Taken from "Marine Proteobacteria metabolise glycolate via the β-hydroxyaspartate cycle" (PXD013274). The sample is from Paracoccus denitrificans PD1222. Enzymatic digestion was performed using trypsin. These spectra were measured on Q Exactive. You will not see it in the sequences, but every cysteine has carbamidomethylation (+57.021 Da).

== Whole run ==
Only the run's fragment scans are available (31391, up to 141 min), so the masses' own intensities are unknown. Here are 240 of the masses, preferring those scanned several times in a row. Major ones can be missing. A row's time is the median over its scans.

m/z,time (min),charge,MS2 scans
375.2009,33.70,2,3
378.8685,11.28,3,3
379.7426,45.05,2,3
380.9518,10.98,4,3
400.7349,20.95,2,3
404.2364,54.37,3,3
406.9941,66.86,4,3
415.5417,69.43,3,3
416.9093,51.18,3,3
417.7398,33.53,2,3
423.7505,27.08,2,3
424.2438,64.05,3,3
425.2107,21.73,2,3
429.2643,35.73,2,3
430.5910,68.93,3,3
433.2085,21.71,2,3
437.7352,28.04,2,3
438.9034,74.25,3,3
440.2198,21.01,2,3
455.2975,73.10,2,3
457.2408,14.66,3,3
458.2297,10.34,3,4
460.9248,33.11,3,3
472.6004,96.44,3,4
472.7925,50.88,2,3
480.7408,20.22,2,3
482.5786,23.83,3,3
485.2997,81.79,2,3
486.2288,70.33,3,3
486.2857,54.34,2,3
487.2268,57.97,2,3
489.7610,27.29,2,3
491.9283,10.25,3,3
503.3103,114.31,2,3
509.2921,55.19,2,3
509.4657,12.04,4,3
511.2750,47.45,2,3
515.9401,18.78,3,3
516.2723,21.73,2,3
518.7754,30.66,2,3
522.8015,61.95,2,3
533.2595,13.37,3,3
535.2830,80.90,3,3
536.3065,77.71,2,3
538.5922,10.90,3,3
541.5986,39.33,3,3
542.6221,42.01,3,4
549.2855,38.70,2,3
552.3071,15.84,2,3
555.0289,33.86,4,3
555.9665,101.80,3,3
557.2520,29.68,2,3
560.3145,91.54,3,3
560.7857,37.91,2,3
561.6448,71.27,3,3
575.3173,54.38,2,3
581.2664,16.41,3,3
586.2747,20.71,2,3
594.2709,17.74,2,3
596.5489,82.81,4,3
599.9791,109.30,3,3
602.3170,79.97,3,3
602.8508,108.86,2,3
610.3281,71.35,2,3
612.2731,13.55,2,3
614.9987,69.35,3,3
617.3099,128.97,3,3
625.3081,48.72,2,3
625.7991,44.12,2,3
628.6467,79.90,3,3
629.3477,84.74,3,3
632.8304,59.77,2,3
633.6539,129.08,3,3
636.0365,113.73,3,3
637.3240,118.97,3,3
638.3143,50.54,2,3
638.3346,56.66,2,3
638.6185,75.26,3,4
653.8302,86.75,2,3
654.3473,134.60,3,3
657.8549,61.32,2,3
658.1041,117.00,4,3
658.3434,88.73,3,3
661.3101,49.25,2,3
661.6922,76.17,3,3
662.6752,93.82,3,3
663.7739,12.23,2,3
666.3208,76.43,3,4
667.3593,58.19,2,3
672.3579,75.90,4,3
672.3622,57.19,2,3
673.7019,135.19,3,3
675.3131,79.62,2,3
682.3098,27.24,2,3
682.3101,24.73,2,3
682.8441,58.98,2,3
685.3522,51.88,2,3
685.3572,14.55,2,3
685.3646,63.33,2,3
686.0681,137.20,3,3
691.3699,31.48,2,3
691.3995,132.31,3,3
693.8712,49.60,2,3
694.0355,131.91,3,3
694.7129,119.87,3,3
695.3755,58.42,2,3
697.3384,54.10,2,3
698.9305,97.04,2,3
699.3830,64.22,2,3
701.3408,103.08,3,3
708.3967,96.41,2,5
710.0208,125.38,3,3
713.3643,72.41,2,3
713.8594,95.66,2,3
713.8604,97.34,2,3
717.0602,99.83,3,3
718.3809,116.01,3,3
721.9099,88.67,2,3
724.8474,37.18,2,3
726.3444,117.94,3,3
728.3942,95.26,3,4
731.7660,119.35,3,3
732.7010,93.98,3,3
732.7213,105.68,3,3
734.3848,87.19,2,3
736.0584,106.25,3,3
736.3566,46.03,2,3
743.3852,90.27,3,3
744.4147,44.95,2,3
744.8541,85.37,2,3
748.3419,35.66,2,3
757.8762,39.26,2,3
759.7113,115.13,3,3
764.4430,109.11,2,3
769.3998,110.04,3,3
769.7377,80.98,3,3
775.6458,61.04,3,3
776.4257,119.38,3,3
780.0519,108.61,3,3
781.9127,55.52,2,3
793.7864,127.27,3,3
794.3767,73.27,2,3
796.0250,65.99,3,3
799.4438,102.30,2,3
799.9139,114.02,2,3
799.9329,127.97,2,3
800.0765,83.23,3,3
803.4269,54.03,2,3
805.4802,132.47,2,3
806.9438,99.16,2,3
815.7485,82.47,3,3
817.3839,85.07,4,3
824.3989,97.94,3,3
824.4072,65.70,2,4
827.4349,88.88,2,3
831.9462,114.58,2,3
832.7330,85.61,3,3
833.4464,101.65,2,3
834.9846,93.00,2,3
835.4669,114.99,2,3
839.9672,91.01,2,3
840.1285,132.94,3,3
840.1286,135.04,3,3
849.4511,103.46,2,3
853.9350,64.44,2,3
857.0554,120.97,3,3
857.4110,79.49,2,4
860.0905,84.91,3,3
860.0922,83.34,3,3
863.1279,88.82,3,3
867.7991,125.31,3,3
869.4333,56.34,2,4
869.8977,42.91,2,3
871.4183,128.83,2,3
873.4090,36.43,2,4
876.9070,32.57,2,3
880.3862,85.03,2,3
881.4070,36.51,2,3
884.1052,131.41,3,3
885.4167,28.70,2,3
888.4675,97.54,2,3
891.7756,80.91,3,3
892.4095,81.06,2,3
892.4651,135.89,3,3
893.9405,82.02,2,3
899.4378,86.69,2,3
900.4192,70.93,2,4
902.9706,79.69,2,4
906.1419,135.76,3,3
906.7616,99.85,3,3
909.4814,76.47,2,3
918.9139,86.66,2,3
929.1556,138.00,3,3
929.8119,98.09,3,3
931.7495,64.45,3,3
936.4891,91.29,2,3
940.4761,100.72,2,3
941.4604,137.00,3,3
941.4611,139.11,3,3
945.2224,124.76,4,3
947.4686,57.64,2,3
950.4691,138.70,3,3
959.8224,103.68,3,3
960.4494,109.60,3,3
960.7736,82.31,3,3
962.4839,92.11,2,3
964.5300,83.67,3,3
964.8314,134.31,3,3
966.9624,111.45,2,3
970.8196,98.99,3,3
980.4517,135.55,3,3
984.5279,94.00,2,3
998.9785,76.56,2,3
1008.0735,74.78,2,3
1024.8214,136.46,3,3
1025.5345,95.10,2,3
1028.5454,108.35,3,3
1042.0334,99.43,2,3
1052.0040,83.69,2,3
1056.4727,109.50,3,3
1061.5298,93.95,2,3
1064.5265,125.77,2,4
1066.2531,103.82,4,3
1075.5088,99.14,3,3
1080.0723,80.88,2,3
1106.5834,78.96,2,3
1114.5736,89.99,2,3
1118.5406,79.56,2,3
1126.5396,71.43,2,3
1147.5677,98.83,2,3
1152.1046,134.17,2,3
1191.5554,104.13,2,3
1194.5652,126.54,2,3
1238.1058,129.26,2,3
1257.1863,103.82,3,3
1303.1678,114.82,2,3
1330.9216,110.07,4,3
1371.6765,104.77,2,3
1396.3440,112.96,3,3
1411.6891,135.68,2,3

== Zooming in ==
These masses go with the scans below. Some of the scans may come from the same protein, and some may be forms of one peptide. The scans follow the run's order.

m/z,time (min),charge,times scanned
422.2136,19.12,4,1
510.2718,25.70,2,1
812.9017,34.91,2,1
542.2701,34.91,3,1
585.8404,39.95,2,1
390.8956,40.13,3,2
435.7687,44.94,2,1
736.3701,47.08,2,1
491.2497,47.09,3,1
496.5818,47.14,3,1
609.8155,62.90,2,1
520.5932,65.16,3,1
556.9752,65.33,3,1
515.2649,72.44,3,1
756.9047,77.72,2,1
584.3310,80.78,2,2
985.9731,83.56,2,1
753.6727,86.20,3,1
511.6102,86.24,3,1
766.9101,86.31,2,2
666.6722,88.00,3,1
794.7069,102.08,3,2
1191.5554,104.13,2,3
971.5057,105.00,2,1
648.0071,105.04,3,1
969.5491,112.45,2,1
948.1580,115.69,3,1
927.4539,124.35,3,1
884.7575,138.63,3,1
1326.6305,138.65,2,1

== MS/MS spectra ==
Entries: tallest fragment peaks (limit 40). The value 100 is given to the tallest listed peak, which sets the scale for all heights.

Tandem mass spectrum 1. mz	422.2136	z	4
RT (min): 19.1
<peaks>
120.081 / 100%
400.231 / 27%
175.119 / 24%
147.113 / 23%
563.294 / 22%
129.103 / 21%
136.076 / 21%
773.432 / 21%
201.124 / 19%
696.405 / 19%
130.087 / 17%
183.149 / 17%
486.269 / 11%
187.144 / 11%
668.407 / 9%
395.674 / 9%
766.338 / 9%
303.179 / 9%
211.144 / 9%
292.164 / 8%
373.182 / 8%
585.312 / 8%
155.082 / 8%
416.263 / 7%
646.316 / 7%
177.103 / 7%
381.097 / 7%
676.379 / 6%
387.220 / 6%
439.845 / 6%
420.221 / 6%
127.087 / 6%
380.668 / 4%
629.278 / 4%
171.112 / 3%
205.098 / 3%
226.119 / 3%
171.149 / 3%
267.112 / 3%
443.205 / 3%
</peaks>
Matched peaks: 175.119 (y1) | 303.179 (y2) | 400.231 (y3) | 563.294 (y4) | 676.379 (y5) | 773.432 (y6) | 387.220 (y6(2+)) | 205.098 (b2) | 177.103 (a2) | 127.087 (internal GP-CO) | 155.082 (internal GP) | 183.149 (internal PL-CO) | 211.144 (internal PL) | 226.119 (internal PQ) | 267.112 (internal HE) | 120.081 (F immonium) | 136.076 (Y immonium)
Sequence: FGPAHEHHPLYPQR (0.99)
From: Diaminopimelate epimerase (dapF, A1AZ15)

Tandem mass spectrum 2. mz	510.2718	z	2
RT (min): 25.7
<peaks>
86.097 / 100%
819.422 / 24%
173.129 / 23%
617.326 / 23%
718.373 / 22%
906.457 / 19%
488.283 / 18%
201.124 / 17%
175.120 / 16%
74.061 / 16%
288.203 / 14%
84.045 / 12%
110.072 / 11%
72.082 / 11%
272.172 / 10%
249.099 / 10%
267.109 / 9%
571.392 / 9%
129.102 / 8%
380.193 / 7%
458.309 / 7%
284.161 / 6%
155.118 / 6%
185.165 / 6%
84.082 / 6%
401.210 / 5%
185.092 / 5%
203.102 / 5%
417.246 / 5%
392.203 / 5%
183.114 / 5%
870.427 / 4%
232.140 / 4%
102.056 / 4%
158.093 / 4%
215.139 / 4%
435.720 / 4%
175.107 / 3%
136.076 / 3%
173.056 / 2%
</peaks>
Matched peaks: 175.120 (y1) | 288.203 (y2) | 417.246 (y3) | 488.283 (y4) | 617.326 (y5) | 718.373 (y6) | 819.422 (y7) | 906.457 (y8) | 201.124 (b2) | 158.093 (y1-NH3) | 401.210 (y7-H2O(2+)) | 183.114 (b2-H2O) | 284.161 (b3-H2O) | 173.129 (a2) | 175.107 (internal TT-CO) | 185.092 (internal TT-H2O) | 203.102 (internal TT) | 74.061 (T immonium) | 84.045 (E-H2O immonium) | 86.097 (L/I immonium) | 102.056 (E immonium)
Sequence: LSTTEAELR (0.99)
From: Uncharacterized protein (Pden_0627, A1AZP5)

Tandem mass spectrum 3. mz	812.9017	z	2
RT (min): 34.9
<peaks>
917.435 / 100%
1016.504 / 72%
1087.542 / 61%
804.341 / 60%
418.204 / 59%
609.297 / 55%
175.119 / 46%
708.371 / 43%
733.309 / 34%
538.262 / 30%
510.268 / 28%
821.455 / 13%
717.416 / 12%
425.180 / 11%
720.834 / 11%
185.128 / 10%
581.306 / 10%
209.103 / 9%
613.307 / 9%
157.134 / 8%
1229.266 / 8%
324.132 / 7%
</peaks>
Matched peaks: 175.119 (y1) | 418.204 (y4) | 733.309 (y7) | 804.341 (y8) | 917.435 (y9) | 1016.504 (y10) | 1087.542 (y11) | 720.834 (y14(2+)) | 185.128 (b2) | 538.262 (b5) | 609.297 (b6) | 708.371 (b7) | 821.455 (b8) | 157.134 (a2) | 510.268 (a5) | 581.306 (a6) | 209.103 (internal HA) | 324.132 (internal DHA) | 425.180 (internal ATDH)
Sequence: LATDHAVLAAEDAGDR (0.99)
From: Diaminopimelate epimerase (dapF, A1AZ15)

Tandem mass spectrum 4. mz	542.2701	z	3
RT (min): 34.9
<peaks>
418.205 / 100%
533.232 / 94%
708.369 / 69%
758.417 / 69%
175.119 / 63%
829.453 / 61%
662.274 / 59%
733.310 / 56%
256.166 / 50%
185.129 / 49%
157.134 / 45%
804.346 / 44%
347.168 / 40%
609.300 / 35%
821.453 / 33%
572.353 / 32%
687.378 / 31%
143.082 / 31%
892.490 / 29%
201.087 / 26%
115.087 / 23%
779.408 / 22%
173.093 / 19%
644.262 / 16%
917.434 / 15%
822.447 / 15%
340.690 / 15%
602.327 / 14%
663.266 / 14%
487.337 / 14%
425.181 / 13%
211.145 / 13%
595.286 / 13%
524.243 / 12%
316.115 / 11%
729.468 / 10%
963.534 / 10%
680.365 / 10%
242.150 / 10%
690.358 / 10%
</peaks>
The same neutral mass as scan 3, at another charge and at about the same time. Shared peaks include that scan's b6, b7, b8, y1, y4, y7, y8 and y9.
Matched peaks: 175.119 (y1) | 347.168 (y3) | 418.205 (y4) | 533.232 (y5) | 662.274 (y6) | 733.310 (y7) | 804.346 (y8) | 917.434 (y9) | 185.129 (b2) | 609.300 (b6) | 708.369 (b7) | 821.453 (b8) | 892.490 (b9) | 963.534 (b10) | 644.262 (y6-H2O) | 690.358 (b7-H2O) | 157.134 (a2) | 115.087 (internal AA-CO) | 143.082 (internal AA) | 173.093 (internal AT) | 201.087 (internal AE) | 256.166 (internal LAA) | 316.115 (internal AED) | 425.181 (internal ATDH)
Sequence: LATDHAVLAAEDAGDR (0.99)
From: Diaminopimelate epimerase (dapF, A1AZ15)

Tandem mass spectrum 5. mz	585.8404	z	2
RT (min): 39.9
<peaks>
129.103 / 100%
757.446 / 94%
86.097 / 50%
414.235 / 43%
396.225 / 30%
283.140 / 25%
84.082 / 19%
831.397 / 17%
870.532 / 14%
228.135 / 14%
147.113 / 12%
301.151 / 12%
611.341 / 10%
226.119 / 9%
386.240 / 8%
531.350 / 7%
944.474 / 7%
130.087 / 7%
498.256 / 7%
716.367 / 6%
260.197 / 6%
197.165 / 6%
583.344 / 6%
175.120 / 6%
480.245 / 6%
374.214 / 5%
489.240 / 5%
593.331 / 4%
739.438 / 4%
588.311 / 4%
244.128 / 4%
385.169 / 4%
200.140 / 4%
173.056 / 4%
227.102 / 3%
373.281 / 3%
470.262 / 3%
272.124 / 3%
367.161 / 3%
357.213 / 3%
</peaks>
Matched peaks: 147.113 (y1) | 260.197 (y2) | 373.281 (y3) | 531.350 (y5) | 757.446 (y7) | 870.532 (y8) | 173.056 (b2) | 301.151 (b3) | 414.235 (b4) | 129.103 (y1-H2O) | 130.087 (y1-NH3) | 739.438 (y7-H2O) | 283.140 (b3-H2O) | 396.225 (b4-H2O) | 386.240 (a4) | 227.102 (internal PE) | 244.128 (internal DK) | 357.213 (internal DKL) | 385.169 (internal PEGT) | 498.256 (internal PEGTL) | 611.341 (internal PEGTLL) | 84.082 (K-NH3 immonium) | 86.097 (L/I immonium)
Sequence: GDKLPEGTLLK (0.99)
From: Glutathione-dependent peroxiredoxin (Pden_2325, A1B4H2)
Likely interfering peptide: GGIIDQVDAQR (2+), giving 175.120 (y1) | 228.135 (b3) | 374.214 (y3) | 489.240 (y4) | 588.311 (y5) | 716.367 (y6) | 831.397 (y7) | 944.474 (y8)

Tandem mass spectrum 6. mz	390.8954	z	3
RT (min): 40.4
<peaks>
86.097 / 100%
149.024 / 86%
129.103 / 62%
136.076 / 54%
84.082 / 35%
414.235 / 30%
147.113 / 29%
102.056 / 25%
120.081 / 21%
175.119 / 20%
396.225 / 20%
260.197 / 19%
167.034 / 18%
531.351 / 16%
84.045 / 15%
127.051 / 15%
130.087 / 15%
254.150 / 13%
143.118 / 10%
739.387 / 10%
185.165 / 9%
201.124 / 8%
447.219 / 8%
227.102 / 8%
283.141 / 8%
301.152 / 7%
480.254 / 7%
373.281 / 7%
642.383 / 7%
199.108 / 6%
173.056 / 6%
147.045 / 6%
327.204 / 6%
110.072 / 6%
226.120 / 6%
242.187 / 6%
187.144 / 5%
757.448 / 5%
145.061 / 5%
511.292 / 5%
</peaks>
The same neutral mass as scan 5, in a different charge state and at about the same time. Shared peaks include that scan's b2, b3, b4, y1, y2, y3, y5 and y7.
Matched peaks: 147.113 (y1) | 260.197 (y2) | 373.281 (y3) | 187.144 (y3(2+)) | 531.351 (y5) | 757.448 (y7) | 173.056 (b2) | 301.152 (b3) | 414.235 (b4) | 511.292 (b5) | 129.103 (y1-H2O) | 130.087 (y1-NH3) | 242.187 (y2-H2O) | 642.383 (y6-H2O) | 283.141 (b3-H2O) | 396.225 (b4-H2O) | 199.108 (b4-NH3(2+)) | 145.061 (a2) | 84.045 (E-H2O immonium) | 84.082 (K-NH3 immonium) | 86.097 (L/I immonium) | 102.056 (E immonium)
Sequence: GDKLPEGTLLK (0.99)
From: Glutathione-dependent peroxiredoxin (Pden_2325, A1B4H2)

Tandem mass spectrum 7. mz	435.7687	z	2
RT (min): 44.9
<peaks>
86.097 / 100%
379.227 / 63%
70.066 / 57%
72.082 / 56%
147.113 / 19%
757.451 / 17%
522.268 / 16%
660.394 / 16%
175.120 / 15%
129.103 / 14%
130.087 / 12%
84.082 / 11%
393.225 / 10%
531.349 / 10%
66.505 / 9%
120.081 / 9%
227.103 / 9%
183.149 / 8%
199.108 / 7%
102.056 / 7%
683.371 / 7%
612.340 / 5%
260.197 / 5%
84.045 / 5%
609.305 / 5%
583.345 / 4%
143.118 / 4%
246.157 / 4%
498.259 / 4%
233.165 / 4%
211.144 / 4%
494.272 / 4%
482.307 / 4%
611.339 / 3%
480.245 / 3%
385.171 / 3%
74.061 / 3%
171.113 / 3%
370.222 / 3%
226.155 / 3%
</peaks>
Compared with scan 6, the neutral mass is about 300.14 Da lighter. The peaks in common include scan 6's y1, y2, y5 and y7. Shifted by that mass: that scan's b5 to 211.144 (b2 here).
Matched peaks: 147.113 (y1) | 260.197 (y2) | 531.349 (y5) | 660.394 (y6) | 757.451 (y7) | 379.227 (y7(2+)) | 211.144 (b2) | 498.259 (b5) | 611.339 (b6) | 129.103 (y1-H2O) | 130.087 (y1-NH3) | 370.222 (y7-H2O(2+)) | 480.245 (b5-H2O) | 183.149 (a2) | 583.345 (a6) | 199.108 (internal PE-CO) | 227.103 (internal PE) | 385.171 (internal PEGT) | 70.066 (P immonium) | 74.061 (T immonium) | 84.045 (E-H2O immonium) | 84.082 (K-NH3 immonium) | 86.097 (L/I immonium) | 102.056 (E immonium)
Sequence: LPEGTLLK (0.99)
From: Glutathione-dependent peroxiredoxin (Pden_2325, A1B4H2)
Likely interfering peptide: KPTGIDAVEFAR (3+), giving 175.120 (y1) | 226.155 (b2) | 246.157 (y2) | 393.225 (y3) | 522.268 (y4) | 612.340 (b6) | 683.371 (b7)

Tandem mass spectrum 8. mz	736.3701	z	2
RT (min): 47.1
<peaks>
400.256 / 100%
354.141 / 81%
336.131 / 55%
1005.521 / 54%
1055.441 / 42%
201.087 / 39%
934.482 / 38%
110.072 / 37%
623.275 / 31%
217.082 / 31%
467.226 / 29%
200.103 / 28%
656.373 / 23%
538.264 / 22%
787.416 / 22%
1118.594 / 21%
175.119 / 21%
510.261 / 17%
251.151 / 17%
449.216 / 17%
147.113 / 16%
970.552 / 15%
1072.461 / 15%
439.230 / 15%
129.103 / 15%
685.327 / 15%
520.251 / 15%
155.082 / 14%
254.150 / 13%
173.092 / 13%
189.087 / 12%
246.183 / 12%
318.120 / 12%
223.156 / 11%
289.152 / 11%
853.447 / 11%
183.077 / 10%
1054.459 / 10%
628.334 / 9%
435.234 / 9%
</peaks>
Matched peaks: 147.113 (y1) | 246.183 (y2) | 400.256 (y4) | 656.373 (y7) | 787.416 (y8) | 934.482 (y9) | 1005.521 (y10) | 1118.594 (y11) | 628.334 (y12(2+)) | 217.082 (b2) | 354.141 (b3) | 467.226 (b4) | 538.264 (b5) | 685.327 (b6) | 129.103 (y1-H2O) | 336.131 (b3-H2O) | 449.216 (b4-H2O) | 520.251 (b5-H2O) | 189.087 (a2) | 439.230 (a4) | 155.082 (internal PG) | 200.103 (internal AQ) | 223.156 (internal HL-CO) | 251.151 (internal HL) | 254.150 (internal PGV) | 110.072 (H immonium)
Sequence: ESHLAFMGAQPGVK (0.99)
From: YCII-related protein (Pden_2000, A1B3J8)

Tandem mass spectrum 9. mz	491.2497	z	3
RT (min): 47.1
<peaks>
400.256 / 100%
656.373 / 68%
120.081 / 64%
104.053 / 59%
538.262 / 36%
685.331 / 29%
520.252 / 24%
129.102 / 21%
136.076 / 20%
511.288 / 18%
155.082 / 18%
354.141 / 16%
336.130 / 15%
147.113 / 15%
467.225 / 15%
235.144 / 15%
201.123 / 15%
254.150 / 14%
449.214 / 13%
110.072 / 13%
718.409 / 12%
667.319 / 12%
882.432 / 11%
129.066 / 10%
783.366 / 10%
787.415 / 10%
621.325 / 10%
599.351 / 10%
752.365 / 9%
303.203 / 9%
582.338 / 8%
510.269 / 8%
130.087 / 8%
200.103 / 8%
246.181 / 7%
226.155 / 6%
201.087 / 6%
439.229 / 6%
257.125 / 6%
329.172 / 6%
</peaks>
The same neutral mass as scan 8, at another charge and at about the same time. The peaks in common include scan 8's b4, b5, b6, y1, y2, y4, y7 and y8.
Matched peaks: 147.113 (y1) | 246.181 (y2) | 303.203 (y3) | 400.256 (y4) | 599.351 (y6) | 656.373 (y7) | 787.415 (y8) | 354.141 (b3) | 467.225 (b4) | 538.262 (b5) | 685.331 (b6) | 129.102 (y1-H2O) | 130.087 (y1-NH3) | 511.288 (y5-NH3) | 336.130 (b3-H2O) | 449.214 (b4-H2O) | 520.252 (b5-H2O) | 667.319 (b6-H2O) | 439.229 (a4) | 510.269 (a5) | 129.066 (internal GA) | 155.082 (internal PG) | 200.103 (internal AQ) | 254.150 (internal PGV) | 257.125 (internal GAQ) | 104.053 (M immonium) | 110.072 (H immonium) | 120.081 (F immonium)
Sequence: ESHLAFMGAQPGVK (0.99)
From: YCII-related protein (Pden_2000, A1B3J8)

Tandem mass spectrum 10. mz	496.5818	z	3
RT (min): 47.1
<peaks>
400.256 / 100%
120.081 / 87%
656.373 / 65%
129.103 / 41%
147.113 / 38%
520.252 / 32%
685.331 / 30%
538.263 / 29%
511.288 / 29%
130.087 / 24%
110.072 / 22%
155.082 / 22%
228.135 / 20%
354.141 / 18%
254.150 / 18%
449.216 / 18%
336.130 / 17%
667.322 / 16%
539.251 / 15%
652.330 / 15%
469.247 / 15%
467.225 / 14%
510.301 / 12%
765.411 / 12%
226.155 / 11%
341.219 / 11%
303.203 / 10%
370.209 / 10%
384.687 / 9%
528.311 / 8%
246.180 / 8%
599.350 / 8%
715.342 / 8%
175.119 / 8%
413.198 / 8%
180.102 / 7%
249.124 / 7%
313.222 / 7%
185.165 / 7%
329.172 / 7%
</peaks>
Relative to scan 9, this peptide measures about 16.00 Da heavier. Shared peaks include that scan's b5, b6, y1, y2, y3, y4, y6 and y7.
Matched peaks: 147.113 (y1) | 246.180 (y2) | 303.203 (y3) | 400.256 (y4) | 528.311 (y5) | 599.350 (y6) | 656.373 (y7) | 354.141 (b3) | 467.225 (b4) | 538.263 (b5) | 685.331 (b6) | 129.103 (y1-H2O) | 130.087 (y1-NH3) | 511.288 (y5-NH3) | 336.130 (b3-H2O) | 449.216 (b4-H2O) | 520.252 (b5-H2O) | 667.322 (b6-H2O) | 155.082 (internal PG) | 254.150 (internal PGV) | 110.072 (H immonium) | 120.081 (F immonium)
Sequence: ESHLAFM[Oxidation]GAQPGVK (0.99)
From: YCII-related protein (Pden_2000, A1B3J8)

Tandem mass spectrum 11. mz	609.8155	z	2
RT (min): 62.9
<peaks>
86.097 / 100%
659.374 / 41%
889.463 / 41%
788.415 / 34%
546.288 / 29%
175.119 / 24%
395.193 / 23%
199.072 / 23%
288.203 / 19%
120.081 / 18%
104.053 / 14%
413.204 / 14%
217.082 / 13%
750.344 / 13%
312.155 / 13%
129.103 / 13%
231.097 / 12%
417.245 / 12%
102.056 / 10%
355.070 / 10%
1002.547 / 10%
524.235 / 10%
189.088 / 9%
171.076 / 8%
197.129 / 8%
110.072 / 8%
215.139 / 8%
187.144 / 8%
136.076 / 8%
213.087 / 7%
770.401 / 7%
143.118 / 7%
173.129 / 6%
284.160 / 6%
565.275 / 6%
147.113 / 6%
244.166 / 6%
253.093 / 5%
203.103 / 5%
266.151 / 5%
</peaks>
Matched peaks: 175.119 (y1) | 288.203 (y2) | 417.245 (y3) | 546.288 (y4) | 659.374 (y5) | 788.415 (y6) | 889.463 (y7) | 1002.547 (y8) | 217.082 (b2) | 770.401 (y6-H2O) | 199.072 (b2-H2O) | 312.155 (b3-H2O) | 413.204 (b4-H2O) | 102.056 (a1) | 189.088 (a2) | 187.144 (internal LT-CO) | 197.129 (internal LT-H2O) | 203.103 (internal TE-CO) | 213.087 (internal TE-H2O) | 215.139 (internal LT) | 231.097 (internal TE) | 86.097 (L/I immonium)
Sequence: ESLTEIEELR (0.99)
From: Uncharacterized protein (Pden_0627, A1AZP5)

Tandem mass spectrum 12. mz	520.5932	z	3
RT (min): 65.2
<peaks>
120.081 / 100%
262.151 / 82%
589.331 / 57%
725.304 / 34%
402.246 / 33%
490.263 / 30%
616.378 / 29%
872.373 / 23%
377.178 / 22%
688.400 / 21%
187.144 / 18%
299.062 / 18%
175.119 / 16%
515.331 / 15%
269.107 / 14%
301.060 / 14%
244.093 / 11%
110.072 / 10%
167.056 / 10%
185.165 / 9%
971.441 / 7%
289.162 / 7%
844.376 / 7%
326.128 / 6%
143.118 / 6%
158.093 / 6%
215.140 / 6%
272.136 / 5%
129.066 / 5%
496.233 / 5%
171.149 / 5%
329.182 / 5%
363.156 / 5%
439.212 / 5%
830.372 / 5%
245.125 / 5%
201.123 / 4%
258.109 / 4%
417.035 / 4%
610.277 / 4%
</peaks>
Matched peaks: 175.119 (y1) | 262.151 (y2) | 377.178 (y3) | 490.263 (y4) | 589.331 (y5) | 688.400 (y6) | 269.107 (b2) | 326.128 (b3) | 439.212 (b4) | 496.233 (b5) | 610.277 (b6) | 725.304 (b7) | 363.156 (b7(2+)) | 872.373 (b8) | 971.441 (b9) | 158.093 (y1-NH3) | 245.125 (y2-NH3) | 844.376 (a8) | 110.072 (H immonium) | 120.081 (F immonium)
Sequence: MHGLGNDFVVIDSR (0.99)
From: Diaminopimelate epimerase (dapF, A1AZ15)
Likely interfering peptide: AGDIQESAGITILNR (3+), giving 129.066 (b2) | 244.093 (b3) | 289.162 (y2) | 402.246 (y3) | 515.331 (y4) | 616.378 (y5)

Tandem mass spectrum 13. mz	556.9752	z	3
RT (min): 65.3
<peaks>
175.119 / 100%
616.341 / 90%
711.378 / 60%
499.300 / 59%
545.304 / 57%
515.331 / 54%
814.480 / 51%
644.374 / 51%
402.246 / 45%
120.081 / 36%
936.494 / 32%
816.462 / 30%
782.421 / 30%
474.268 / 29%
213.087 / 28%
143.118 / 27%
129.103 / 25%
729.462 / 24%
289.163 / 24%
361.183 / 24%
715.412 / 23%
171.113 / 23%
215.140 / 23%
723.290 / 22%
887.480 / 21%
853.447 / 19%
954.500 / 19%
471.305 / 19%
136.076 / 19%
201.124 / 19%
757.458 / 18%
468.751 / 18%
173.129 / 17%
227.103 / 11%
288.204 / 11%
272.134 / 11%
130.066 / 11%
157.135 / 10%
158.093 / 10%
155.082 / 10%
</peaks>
Matched peaks: 175.119 (y1) | 361.183 (y3) | 474.268 (y4) | 545.304 (y5) | 616.341 (y6) | 715.412 (y7) | 816.462 (y8) | 158.093 (b3(2+)) | 499.300 (b5) | 711.378 (b7) | 782.421 (b8) | 853.447 (b9) | 954.500 (b10) | 272.134 (y2-H2O) | 936.494 (b10-H2O) | 468.751 (b10-H2O(2+)) | 471.305 (a5) | 143.118 (internal VA-CO) | 171.113 (internal VA) | 173.129 (internal TV-CO) | 201.124 (internal TV) | 213.087 (internal PD)
Sequence: RTGALPDAATVAAIADR (0.99)
From: Diaminopimelate epimerase (dapF, A1AZ15)

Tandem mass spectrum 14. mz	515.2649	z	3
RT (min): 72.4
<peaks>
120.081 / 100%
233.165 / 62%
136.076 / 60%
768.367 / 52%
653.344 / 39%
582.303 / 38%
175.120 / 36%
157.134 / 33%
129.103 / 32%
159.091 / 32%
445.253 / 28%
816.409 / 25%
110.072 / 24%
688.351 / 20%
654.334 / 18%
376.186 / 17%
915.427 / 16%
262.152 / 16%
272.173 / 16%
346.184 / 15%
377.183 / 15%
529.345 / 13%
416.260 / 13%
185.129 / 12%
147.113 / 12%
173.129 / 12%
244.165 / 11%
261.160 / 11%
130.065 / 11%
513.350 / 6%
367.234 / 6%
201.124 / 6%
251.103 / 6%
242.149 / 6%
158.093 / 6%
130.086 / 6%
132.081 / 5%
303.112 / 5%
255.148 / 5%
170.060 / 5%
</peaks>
Matched peaks: 175.120 (y1) | 346.184 (y3) | 445.253 (y4) | 688.351 (y6) | 816.409 (y8) | 185.129 (b2) | 242.149 (b3) | 158.093 (y1-NH3) | 582.303 (b6-H2O) | 768.367 (b8-NH3) | 157.134 (a2) | 303.112 (internal GMN) | 159.091 (W immonium)
Sequence: ALGMNIQGAGWVNGR (0.99)
From: Glutathione-dependent peroxiredoxin (Pden_2325, A1B4H2)

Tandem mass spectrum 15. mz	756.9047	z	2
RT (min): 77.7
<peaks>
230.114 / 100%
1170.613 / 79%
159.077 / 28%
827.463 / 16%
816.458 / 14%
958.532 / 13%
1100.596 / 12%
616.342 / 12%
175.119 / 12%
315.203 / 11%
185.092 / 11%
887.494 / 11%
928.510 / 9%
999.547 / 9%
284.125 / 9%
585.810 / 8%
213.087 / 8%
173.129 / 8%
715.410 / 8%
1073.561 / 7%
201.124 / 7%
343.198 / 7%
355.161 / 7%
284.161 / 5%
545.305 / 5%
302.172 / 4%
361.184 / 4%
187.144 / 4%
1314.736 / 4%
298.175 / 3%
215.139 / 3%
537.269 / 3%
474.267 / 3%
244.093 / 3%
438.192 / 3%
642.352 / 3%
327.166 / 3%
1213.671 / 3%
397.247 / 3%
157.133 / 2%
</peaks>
Relative to scan 13, this peptide measures about 156.11 Da lighter. Shared peaks include scan 13's y1, y3, y4, y5, y6, y7 and y8. Moved by the same mass: that scan's b5 to 343.198 (b4 here).
Matched peaks: 175.119 (y1) | 361.184 (y3) | 474.267 (y4) | 545.305 (y5) | 616.342 (y6) | 715.410 (y7) | 816.458 (y8) | 887.494 (y9) | 958.532 (y10) | 1073.561 (y11) | 1170.613 (y12) | 585.810 (y12(2+)) | 642.352 (y13(2+)) | 159.077 (b2) | 230.114 (b3) | 343.198 (b4) | 537.269 (b6-H2O) | 315.203 (a4) | 173.129 (internal TV-CO) | 185.092 (internal PD-CO) | 201.124 (internal TV) | 213.087 (internal PD) | 284.125 (internal PDA) | 355.161 (internal PDAA)
Sequence: TGALPDAATVAAIADR (0.99)
From: Diaminopimelate epimerase (dapF, A1AZ15)

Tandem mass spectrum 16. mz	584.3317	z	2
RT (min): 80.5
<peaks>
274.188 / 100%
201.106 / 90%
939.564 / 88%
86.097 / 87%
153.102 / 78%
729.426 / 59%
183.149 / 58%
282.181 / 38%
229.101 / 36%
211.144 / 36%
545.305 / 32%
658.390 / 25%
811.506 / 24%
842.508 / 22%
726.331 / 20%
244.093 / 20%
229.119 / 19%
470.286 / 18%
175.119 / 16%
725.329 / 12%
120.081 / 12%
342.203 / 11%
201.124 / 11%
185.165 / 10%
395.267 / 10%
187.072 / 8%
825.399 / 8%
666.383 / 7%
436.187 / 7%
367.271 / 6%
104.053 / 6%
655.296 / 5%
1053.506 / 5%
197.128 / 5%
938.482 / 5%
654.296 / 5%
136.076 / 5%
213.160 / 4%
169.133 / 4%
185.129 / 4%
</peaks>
Matched peaks: 175.119 (y1) | 274.188 (y2) | 545.305 (y5) | 658.390 (y6) | 729.426 (y7) | 842.508 (y8) | 939.564 (y9) | 470.286 (y9(2+)) | 229.101 (b2) | 201.106 (a2) | 183.149 (internal PL-CO) | 185.129 (internal LA) | 211.144 (internal PL) | 282.181 (internal PLA) | 395.267 (internal PLAL) | 86.097 (L/I immonium) | 104.053 (M immonium)
Sequence: PMPLALGVDVR (0.90)
Likely interfering peptide: IDLVAAFCEK (2+), giving 229.119 (b2) | 342.203 (b3) | 436.187 (y3) | 654.296 (y5) | 725.329 (y6)

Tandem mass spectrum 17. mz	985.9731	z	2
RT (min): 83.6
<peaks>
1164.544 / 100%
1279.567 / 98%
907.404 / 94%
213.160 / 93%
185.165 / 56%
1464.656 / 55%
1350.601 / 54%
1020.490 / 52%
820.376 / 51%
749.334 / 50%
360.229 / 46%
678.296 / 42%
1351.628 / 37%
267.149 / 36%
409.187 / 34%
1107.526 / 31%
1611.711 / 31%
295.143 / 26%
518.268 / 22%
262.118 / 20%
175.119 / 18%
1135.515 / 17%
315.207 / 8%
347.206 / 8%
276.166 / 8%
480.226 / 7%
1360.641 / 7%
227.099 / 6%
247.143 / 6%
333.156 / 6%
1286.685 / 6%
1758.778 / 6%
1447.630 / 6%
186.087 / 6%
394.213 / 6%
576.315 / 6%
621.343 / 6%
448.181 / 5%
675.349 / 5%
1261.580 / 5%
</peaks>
Matched peaks: 175.119 (y1) | 276.166 (y2) | 347.206 (y3) | 518.268 (y5) | 678.296 (y6) | 749.334 (y7) | 820.376 (y8) | 907.404 (y9) | 1020.490 (y10) | 1107.526 (y11) | 1164.544 (y12) | 1279.567 (y13) | 1350.601 (y14) | 1464.656 (y15) | 1611.711 (y16) | 1758.778 (y17) | 213.160 (b2) | 360.229 (b3) | 621.343 (b5) | 1261.580 (y13-H2O) | 1447.630 (y15-NH3) | 675.349 (b6-NH3) | 185.165 (a2) | 186.087 (internal NA) | 247.143 (internal VF) | 262.118 (internal FN) | 267.149 (internal FF-CO) | 295.143 (internal FF) | 333.156 (internal FNA) | 394.213 (internal VFF) | 409.187 (internal FFN) | 448.181 (internal FNAD) | 480.226 (internal FFNA)
Sequence: LVFFNADGSLSAACGNATR (0.99)
From: Diaminopimelate epimerase (dapF, A1AZ15)

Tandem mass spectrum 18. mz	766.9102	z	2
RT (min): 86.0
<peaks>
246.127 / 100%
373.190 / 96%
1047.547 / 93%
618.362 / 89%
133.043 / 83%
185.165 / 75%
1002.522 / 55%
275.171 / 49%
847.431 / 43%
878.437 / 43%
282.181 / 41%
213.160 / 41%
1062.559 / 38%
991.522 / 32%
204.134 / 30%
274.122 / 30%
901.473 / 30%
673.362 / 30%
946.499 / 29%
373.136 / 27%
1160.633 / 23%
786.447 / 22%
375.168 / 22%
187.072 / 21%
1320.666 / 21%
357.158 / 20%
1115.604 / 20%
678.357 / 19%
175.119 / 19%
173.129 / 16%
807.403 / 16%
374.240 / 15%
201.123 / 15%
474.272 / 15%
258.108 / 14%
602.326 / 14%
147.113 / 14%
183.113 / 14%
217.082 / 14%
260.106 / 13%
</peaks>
Matched peaks: 147.113 (y1) | 204.134 (y2) | 275.171 (y3) | 374.240 (y4) | 618.362 (y6) | 847.431 (y8) | 946.499 (y9) | 1047.547 (y10) | 1160.633 (y11) | 1320.666 (y12) | 213.160 (b2) | 373.190 (b3) | 185.165 (a2) | 173.129 (internal TV-CO) | 183.113 (internal TV-H2O) | 201.123 (internal TV) | 246.127 (internal CI-CO) | 260.106 (internal VC) | 274.122 (internal CI) | 357.158 (internal CIT-H2O) | 375.168 (internal CIT) | 133.043 (C(cam) immonium)
Sequence: LVCITVNDPFVAGK (0.99)
From: Glutathione-dependent peroxiredoxin (Pden_2325, A1B4H2)
Likely interfering peptide: DAADVAIAEGFAVER (2+), giving 175.119 (y1) | 187.072 (b2) | 258.108 (b3) | 373.136 (b4) | 678.357 (y6) | 807.403 (y7) | 878.437 (y8) | 991.522 (y9) | 1062.559 (y10)

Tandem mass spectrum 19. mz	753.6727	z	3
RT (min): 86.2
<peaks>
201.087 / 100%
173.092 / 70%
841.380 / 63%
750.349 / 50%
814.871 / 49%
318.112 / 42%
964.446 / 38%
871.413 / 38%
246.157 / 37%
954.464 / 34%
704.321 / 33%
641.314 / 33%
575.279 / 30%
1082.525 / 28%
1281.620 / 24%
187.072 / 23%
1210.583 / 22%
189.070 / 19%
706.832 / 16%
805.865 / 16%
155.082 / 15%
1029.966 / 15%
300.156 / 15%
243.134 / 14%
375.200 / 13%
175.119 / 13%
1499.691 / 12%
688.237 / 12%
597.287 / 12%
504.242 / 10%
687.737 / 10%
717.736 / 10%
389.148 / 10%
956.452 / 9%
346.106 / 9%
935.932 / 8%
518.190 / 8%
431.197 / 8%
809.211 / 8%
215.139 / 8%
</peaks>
Matched peaks: 175.119 (y1) | 246.157 (y2) | 375.200 (y3) | 504.242 (y4) | 575.279 (y5) | 704.321 (y6) | 841.380 (y7) | 954.464 (y8) | 1082.525 (y9) | 1210.583 (y10) | 1281.620 (y11) | 641.314 (y11(2+)) | 706.832 (y12(2+)) | 1499.691 (y13) | 750.349 (y13(2+)) | 814.871 (y14(2+)) | 871.413 (y15(2+)) | 935.932 (y16(2+)) | 964.446 (y17(2+)) | 1029.966 (y18(2+)) | 201.087 (b2) | 389.148 (b4) | 518.190 (b5) | 597.287 (y10-NH3(2+)) | 805.865 (y14-H2O(2+)) | 173.092 (a2) | 187.072 (internal GE) | 189.070 (internal MG) | 215.139 (internal EL-CO) | 243.134 (internal EL) | 300.156 (internal GEL) | 318.112 (internal EMG) | 431.197 (internal MGEL)
Sequence: AEMGELESMAQQLHEAEEAR (0.99)
From: Uncharacterized protein (Pden_0627, A1AZP5)

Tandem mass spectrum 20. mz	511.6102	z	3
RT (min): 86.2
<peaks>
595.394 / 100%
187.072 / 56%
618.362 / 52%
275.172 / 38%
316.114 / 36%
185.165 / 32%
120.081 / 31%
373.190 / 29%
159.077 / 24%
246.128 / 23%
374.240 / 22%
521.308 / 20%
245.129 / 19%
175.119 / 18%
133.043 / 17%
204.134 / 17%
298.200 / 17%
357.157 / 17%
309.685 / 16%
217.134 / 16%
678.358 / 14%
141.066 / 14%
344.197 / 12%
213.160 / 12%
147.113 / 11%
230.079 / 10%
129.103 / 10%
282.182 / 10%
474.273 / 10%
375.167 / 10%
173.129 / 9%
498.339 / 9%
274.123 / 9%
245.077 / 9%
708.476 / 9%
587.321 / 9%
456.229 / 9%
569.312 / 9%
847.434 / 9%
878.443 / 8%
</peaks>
The same neutral mass as scan 18, at another charge and at about the same time. Shared peaks include that scan's b2, b3, y1, y2, y3, y4, y6 and y8.
Matched peaks: 147.113 (y1) | 204.134 (y2) | 275.172 (y3) | 374.240 (y4) | 521.308 (y5) | 618.362 (y6) | 309.685 (y6(2+)) | 847.434 (y8) | 213.160 (b2) | 373.190 (b3) | 587.321 (b5) | 129.103 (y1-H2O) | 569.312 (b5-H2O) | 185.165 (a2) | 344.197 (internal PFV) | 357.157 (internal CIT-H2O) | 375.167 (internal CIT) | 120.081 (F immonium) | 133.043 (C(cam) immonium)
Sequence: LVCITVNDPFVAGK (0.99)
From: Glutathione-dependent peroxiredoxin (Pden_2325, A1B4H2)

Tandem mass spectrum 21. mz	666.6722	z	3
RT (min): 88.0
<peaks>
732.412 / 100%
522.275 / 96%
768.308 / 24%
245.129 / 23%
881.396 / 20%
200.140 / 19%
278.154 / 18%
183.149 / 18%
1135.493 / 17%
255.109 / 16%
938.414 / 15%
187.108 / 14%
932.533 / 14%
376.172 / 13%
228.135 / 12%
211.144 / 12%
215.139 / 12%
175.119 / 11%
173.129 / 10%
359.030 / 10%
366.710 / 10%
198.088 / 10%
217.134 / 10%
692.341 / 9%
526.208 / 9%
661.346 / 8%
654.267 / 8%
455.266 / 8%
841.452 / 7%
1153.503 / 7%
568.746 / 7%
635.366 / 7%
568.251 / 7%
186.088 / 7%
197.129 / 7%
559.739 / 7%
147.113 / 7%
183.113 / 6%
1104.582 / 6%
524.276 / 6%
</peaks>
Matched peaks: 147.113 (y1) | 278.154 (y2) | 522.275 (y4) | 635.366 (y5) | 732.412 (y6) | 366.710 (y6(2+)) | 932.533 (y8) | 526.208 (b4) | 654.267 (b5) | 768.308 (b6) | 881.396 (b7) | 938.414 (b8) | 1153.503 (b10) | 1135.493 (b10-H2O) | 568.251 (b10-H2O(2+)) | 568.746 (b10-NH3(2+)) | 183.149 (internal IP-CO) | 186.088 (internal GQ) | 200.140 (internal NL-CO) | 211.144 (internal IP) | 217.134 (internal PF-CO) | 228.135 (internal NL) | 245.129 (internal PF) | 376.172 (internal PFM) | 455.266 (internal PLPF)
Sequence: MEHQQNLGQSIPLPFMK (0.99)
From: Diaminopimelate epimerase (dapF, A1AZ15)

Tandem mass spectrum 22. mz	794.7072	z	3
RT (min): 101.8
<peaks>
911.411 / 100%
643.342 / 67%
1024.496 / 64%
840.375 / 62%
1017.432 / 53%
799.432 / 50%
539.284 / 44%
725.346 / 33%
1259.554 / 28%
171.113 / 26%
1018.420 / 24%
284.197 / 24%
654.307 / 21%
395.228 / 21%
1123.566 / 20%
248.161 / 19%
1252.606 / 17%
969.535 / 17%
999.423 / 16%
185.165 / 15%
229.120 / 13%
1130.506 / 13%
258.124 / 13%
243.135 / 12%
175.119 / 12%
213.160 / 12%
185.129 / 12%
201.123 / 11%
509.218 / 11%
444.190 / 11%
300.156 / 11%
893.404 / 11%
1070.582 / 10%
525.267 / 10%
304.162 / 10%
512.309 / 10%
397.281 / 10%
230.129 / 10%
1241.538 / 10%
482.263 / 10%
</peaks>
Matched peaks: 248.161 (y2) | 395.228 (y3) | 482.263 (y4) | 539.284 (y5) | 654.307 (y6) | 725.346 (y7) | 840.375 (y8) | 911.411 (y9) | 1024.496 (y10) | 1123.566 (y11) | 1252.606 (y12) | 258.124 (b2) | 444.190 (b4) | 1017.432 (b11) | 1130.506 (b12) | 1259.554 (b13) | 893.404 (y9-H2O) | 999.423 (b11-H2O) | 1241.538 (b13-H2O) | 230.129 (a2) | 171.113 (internal GI) | 185.129 (internal LA) | 185.165 (internal VL-CO) | 201.123 (internal EV-CO) | 213.160 (internal VL) | 229.120 (internal EV) | 243.135 (internal IE) | 284.197 (internal VLA) | 300.156 (internal GIE)
Sequence: WAADTGATDAGIEVLADADGSFTK (0.99)
From: Glutathione-dependent peroxiredoxin (Pden_2325, A1B4H2)

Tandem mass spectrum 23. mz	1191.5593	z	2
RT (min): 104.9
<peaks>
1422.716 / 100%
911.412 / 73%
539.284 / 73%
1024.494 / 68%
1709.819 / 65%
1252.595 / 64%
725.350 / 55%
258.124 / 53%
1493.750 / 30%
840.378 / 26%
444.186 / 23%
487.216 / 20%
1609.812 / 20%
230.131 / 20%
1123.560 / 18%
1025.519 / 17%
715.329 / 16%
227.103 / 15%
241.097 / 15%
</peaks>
Same neutral mass as scan 22, in a different charge state, but 3 min later. Recurring here: scan 22's b4, y5, y7, y8, y9, y10, y11 and y12.
Matched peaks: 539.284 (y5) | 725.350 (y7) | 840.378 (y8) | 911.412 (y9) | 1024.494 (y10) | 1123.560 (y11) | 1252.595 (y12) | 1422.716 (y14) | 1493.750 (y15) | 1709.819 (y17) | 258.124 (b2) | 444.186 (b4) | 230.131 (a2)
Sequence: WAADTGATDAGIEVLADADGSFTK (0.99)
From: Glutathione-dependent peroxiredoxin (Pden_2325, A1B4H2)

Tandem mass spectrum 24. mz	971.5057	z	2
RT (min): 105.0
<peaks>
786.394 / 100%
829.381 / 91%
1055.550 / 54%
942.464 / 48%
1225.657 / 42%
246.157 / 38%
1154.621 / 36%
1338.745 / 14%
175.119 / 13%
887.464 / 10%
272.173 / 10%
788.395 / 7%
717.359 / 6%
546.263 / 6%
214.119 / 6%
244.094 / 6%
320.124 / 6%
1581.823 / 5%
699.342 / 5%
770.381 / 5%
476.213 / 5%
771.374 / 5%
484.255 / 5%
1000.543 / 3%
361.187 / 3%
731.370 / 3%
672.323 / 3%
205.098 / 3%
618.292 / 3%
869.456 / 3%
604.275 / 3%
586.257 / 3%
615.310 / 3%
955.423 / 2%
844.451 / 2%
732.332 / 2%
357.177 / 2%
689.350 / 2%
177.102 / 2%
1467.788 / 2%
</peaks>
Matched peaks: 175.119 (y1) | 246.157 (y2) | 546.263 (y5) | 732.332 (y7) | 829.381 (y8) | 942.464 (y9) | 1055.550 (y10) | 1154.621 (y11) | 1225.657 (y12) | 1338.745 (y13) | 214.119 (b3) | 361.187 (b4) | 476.213 (b5) | 604.275 (b6) | 717.359 (b7) | 788.395 (b8) | 887.464 (b9) | 1000.543 (b10) | 1581.823 (b16) | 586.257 (b6-H2O) | 699.342 (b7-H2O) | 770.381 (b8-H2O) | 771.374 (b8-NH3) | 869.456 (b9-H2O) | 177.102 (internal GF-CO) | 205.098 (internal GF) | 244.094 (internal DQ) | 320.124 (internal GFD) | 357.177 (internal DQL)
Sequence: GVGFDQLAVILPGENADAR (0.99)
From: Diaminopimelate epimerase (dapF, A1AZ15)

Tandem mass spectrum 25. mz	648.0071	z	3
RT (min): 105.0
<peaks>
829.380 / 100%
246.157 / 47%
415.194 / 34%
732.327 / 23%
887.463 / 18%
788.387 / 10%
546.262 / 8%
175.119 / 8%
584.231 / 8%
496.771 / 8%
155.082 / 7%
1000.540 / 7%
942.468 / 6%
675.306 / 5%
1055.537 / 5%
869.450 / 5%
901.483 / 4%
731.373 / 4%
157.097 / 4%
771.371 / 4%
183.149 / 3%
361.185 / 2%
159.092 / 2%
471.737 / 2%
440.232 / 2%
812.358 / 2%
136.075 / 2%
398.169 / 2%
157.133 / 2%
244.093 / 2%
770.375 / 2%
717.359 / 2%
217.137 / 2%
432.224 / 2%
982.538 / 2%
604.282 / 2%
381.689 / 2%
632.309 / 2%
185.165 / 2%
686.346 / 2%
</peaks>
Same neutral mass as scan 24, at another charge and at about the same time. Recurring here: that scan's b10, y1, y2, y5, y7, y8, y9 and y10.
Matched peaks: 175.119 (y1) | 246.157 (y2) | 432.224 (y4) | 546.262 (y5) | 675.306 (y6) | 732.327 (y7) | 829.380 (y8) | 415.194 (y8(2+)) | 942.468 (y9) | 471.737 (y9(2+)) | 1055.537 (y10) | 157.097 (b2) | 361.185 (b4) | 717.359 (b7) | 788.387 (b8) | 887.463 (b9) | 1000.540 (b10) | 812.358 (y8-NH3) | 770.375 (b8-H2O) | 771.371 (b8-NH3) | 869.450 (b9-H2O) | 982.538 (b10-H2O) | 155.082 (internal PG) | 244.093 (internal DQ) | 398.169 (internal PGEN) | 584.231 (internal PGENAD)
Sequence: GVGFDQLAVILPGENADAR (0.99)
From: Diaminopimelate epimerase (dapF, A1AZ15)

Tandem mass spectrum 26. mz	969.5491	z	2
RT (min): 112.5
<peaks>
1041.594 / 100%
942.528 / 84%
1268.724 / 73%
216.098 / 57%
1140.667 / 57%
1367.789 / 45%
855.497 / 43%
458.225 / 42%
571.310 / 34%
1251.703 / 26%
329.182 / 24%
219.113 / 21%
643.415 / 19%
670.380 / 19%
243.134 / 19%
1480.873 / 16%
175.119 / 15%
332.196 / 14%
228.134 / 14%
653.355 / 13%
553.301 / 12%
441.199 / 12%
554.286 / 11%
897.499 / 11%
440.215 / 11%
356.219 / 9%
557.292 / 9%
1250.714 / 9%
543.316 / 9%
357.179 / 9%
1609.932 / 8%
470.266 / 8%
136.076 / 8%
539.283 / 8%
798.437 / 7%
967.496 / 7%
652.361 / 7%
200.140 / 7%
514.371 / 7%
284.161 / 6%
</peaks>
Matched peaks: 175.119 (y1) | 514.371 (y4) | 643.415 (y5) | 855.497 (y7) | 942.528 (y8) | 1041.594 (y9) | 1140.667 (y10) | 1268.724 (y11) | 1367.789 (y12) | 1480.873 (y13) | 1609.932 (y14) | 216.098 (b2) | 329.182 (b3) | 458.225 (b4) | 571.310 (b5) | 670.380 (b6) | 798.437 (b7) | 897.499 (b8) | 1250.714 (y11-H2O) | 1251.703 (y11-NH3) | 440.215 (b4-H2O) | 441.199 (b4-NH3) | 553.301 (b5-H2O) | 554.286 (b5-NH3) | 652.361 (b6-H2O) | 653.355 (b6-NH3) | 543.316 (a5) | 200.140 (internal NI-CO) | 228.134 (internal NI) | 243.134 (internal IE) | 284.161 (internal VSP) | 356.219 (internal IEL) | 357.179 (internal NIE)
Sequence: TNIELVQVVSPDEIILR (0.99)
From: Diaminopimelate epimerase (dapF, A1AZ15)

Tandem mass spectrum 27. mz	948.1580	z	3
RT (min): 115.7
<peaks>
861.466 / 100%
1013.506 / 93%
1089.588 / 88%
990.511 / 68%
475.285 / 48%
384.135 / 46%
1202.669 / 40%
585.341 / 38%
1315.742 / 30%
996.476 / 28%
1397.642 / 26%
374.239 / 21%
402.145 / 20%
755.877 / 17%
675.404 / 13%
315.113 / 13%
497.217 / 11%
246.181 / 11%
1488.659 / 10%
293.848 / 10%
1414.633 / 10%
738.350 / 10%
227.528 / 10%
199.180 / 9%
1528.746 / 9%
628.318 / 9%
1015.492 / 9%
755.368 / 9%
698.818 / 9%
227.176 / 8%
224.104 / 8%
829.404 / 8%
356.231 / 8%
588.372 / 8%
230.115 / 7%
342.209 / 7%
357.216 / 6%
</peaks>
Matched peaks: 246.181 (y2) | 374.239 (y3) | 475.285 (y4) | 588.372 (y5) | 675.404 (y6) | 861.466 (y8) | 990.511 (y9) | 1089.588 (y10) | 1202.669 (y11) | 1315.742 (y12) | 585.341 (b6) | 1013.506 (b10) | 1414.633 (b14) | 356.231 (y3-H2O) | 357.216 (y3-NH3) | 996.476 (b10-NH3) | 1397.642 (b14-NH3) | 199.180 (internal LL-CO) | 227.176 (internal LL) | 230.115 (internal TQ) | 315.113 (internal PCG) | 402.145 (internal PCGS)
Sequence: LAGPFVENGQPCGSLLIVEGESLTQVK (0.99)
From: YCII-related protein (Pden_2000, A1B3J8)

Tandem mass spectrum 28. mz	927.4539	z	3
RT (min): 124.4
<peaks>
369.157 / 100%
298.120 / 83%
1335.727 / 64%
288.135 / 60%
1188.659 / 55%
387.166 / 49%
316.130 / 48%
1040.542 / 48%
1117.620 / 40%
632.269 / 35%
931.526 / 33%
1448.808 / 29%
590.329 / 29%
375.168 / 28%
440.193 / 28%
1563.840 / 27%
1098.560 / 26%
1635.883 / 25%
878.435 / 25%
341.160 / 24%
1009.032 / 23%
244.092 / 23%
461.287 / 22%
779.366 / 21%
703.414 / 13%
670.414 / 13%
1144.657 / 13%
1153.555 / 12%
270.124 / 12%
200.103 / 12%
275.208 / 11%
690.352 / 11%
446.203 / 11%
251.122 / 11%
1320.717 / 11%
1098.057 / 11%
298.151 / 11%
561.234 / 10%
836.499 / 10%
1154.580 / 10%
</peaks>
Matched peaks: 275.208 (y2) | 461.287 (y3) | 590.329 (y4) | 703.414 (y5) | 931.526 (y7) | 1117.620 (y9) | 1188.659 (y10) | 1335.727 (y11) | 1448.808 (y12) | 1563.840 (y13) | 1040.542 (y18(2+)) | 1098.057 (y19(2+)) | 316.130 (b2) | 387.166 (b3) | 298.120 (b2-H2O) | 369.157 (b3-H2O) | 440.193 (b4-H2O) | 288.135 (a2) | 200.103 (internal AQ) | 244.092 (internal QD) | 375.168 (internal PYN) | 446.203 (internal PYNA) | 632.269 (internal PYNAAD) | 1098.560 (y19(2+) 13C)
Sequence: EWAAQDPYNAADLFASVEVIEWKK (0.99)
From: YCII-related protein (Pden_2000, A1B3J8)

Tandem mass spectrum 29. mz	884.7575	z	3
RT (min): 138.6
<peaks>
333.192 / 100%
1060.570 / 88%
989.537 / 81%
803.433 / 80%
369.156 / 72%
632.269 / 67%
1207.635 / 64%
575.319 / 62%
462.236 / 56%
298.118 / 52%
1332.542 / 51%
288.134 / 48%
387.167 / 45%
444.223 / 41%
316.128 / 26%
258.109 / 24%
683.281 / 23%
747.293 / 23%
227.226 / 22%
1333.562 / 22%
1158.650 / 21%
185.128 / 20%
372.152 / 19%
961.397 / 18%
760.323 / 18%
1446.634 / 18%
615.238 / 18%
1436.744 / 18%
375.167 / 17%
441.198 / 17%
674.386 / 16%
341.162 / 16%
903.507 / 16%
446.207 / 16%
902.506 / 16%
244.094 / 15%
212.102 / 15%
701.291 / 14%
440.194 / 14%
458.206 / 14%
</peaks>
Relative to scan 28, the neutral mass is about 128.09 Da lighter. The peaks in common include that scan's b2 and b3. Moved by the same mass: that scan's y3 to 333.192 (y2 here), y4 to 462.236 (y3 here), y5 to 575.319 (y4 here), y7 to 803.433 (y6 here), y9 to 989.537 (y8 here).
Matched peaks: 333.192 (y2) | 462.236 (y3) | 575.319 (y4) | 674.386 (y5) | 803.433 (y6) | 902.506 (y7) | 989.537 (y8) | 1060.570 (y9) | 1207.635 (y10) | 316.128 (b2) | 387.167 (b3) | 458.206 (b4) | 701.291 (b6) | 961.397 (b8) | 1332.542 (b12) | 444.223 (y3-H2O) | 298.118 (b2-H2O) | 369.156 (b3-H2O) | 440.194 (b4-H2O) | 683.281 (b6-H2O) | 288.134 (a2) | 244.094 (internal QD) | 258.109 (internal AAD) | 372.152 (internal NAAD) | 375.167 (internal PYN) | 446.207 (internal PYNA) | 632.269 (internal PYNAAD) | 903.507 (y7 13C)
Sequence: EWAAQDPYNAADLFASVEVIEWK (0.99)
From: YCII-related protein (Pden_2000, A1B3J8)

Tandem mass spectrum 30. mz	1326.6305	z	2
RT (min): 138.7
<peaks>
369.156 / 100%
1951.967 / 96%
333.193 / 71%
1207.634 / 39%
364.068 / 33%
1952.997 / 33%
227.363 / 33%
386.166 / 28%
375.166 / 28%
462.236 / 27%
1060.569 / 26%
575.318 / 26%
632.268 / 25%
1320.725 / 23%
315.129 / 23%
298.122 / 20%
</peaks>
Same neutral mass as scan 29, at another charge and at about the same time. Shared peaks include that scan's y2, y3, y4, y9 and y10.
Matched peaks: 333.193 (y2) | 462.236 (y3) | 575.318 (y4) | 1060.569 (y9) | 1207.634 (y10) | 1320.725 (y11) | 1951.967 (y17) | 298.122 (b2-H2O) | 369.156 (b3-H2O) | 315.129 (internal AQD) | 375.166 (internal PYN) | 386.166 (internal AAQD) | 632.268 (internal PYNAAD)
Sequence: EWAAQDPYNAADLFASVEVIEWK (0.90)
From: YCII-related protein (Pden_2000, A1B3J8)

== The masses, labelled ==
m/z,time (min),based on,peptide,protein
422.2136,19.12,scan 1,FGPAHEHHPLYPQR,dapF
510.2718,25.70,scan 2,LSTTEAELR,Uncharacterized protein (A1AZP5)
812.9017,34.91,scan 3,LATDHAVLAAEDAGDR,dapF
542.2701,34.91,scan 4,LATDHAVLAAEDAGDR,dapF
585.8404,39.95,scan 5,GDKLPEGTLLK,Glutathione-dependent peroxiredoxin (A1B4H2)
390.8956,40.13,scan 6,GDKLPEGTLLK,Glutathione-dependent peroxiredoxin (A1B4H2)
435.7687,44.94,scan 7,LPEGTLLK,Glutathione-dependent peroxiredoxin (A1B4H2)
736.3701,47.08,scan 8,ESHLAFMGAQPGVK,YCII-related protein (A1B3J8)
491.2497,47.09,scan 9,ESHLAFMGAQPGVK,YCII-related protein (A1B3J8)
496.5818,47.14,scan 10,ESHLAFM[Oxidation]GAQPGVK,YCII-related protein (A1B3J8)
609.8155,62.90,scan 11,ESLTEIEELR,Uncharacterized protein (A1AZP5)
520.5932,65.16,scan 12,MHGLGNDFVVIDSR,dapF
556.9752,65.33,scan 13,RTGALPDAATVAAIADR,dapF
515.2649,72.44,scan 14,ALGMNIQGAGWVNGR,Glutathione-dependent peroxiredoxin (A1B4H2)
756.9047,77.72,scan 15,TGALPDAATVAAIADR,dapF
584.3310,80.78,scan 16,PMPLALGVDVR,-
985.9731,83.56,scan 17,LVFFNADGSLSAACGNATR,dapF
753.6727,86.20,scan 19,AEMGELESMAQQLHEAEEAR,Uncharacterized protein (A1AZP5)
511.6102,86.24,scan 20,LVCITVNDPFVAGK,Glutathione-dependent peroxiredoxin (A1B4H2)
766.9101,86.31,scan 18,LVCITVNDPFVAGK,Glutathione-dependent peroxiredoxin (A1B4H2)
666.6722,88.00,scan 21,MEHQQNLGQSIPLPFMK,dapF
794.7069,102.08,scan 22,WAADTGATDAGIEVLADADGSFTK,Glutathione-dependent peroxiredoxin (A1B4H2)
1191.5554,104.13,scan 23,WAADTGATDAGIEVLADADGSFTK,Glutathione-dependent peroxiredoxin (A1B4H2)
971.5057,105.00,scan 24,GVGFDQLAVILPGENADAR,dapF
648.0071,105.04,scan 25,GVGFDQLAVILPGENADAR,dapF
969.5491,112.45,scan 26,TNIELVQVVSPDEIILR,dapF
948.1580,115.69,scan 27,LAGPFVENGQPCGSLLIVEGESLTQVK,YCII-related protein (A1B3J8)
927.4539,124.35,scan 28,EWAAQDPYNAADLFASVEVIEWKK,YCII-related protein (A1B3J8)
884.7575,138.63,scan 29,EWAAQDPYNAADLFASVEVIEWK,YCII-related protein (A1B3J8)
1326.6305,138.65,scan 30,EWAAQDPYNAADLFASVEVIEWK,YCII-related protein (A1B3J8)

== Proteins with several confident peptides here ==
- Scans 1, 3, 4, 12, 13, 15, 17, 21, 24, 25 and 26: 9 peptides of Diaminopimelate epimerase (dapF, A1AZ15). These scans cover residues 1-48, 51-88, 105-120 and 178-208 of its 275 residues.
- Scans 2, 11 and 19: 3 peptides of Uncharacterized protein (Pden_0627, A1AZP5). These scans cover residues 37-56, 74-82 and 90-99 of its 108 residues.
- Scans 5, 6, 7, 14, 18, 20, 22 and 23: 5 peptides of Glutathione-dependent peroxiredoxin (Pden_2325, A1B4H2). These scans cover residues 14-24 and 79-131 of its 168 residues.
- Scans 8, 9, 10, 27, 28, 29 and 30: 4 peptides of YCII-related protein (Pden_2000, A1B3J8). These scans cover residues 24-88 of its 91 residues.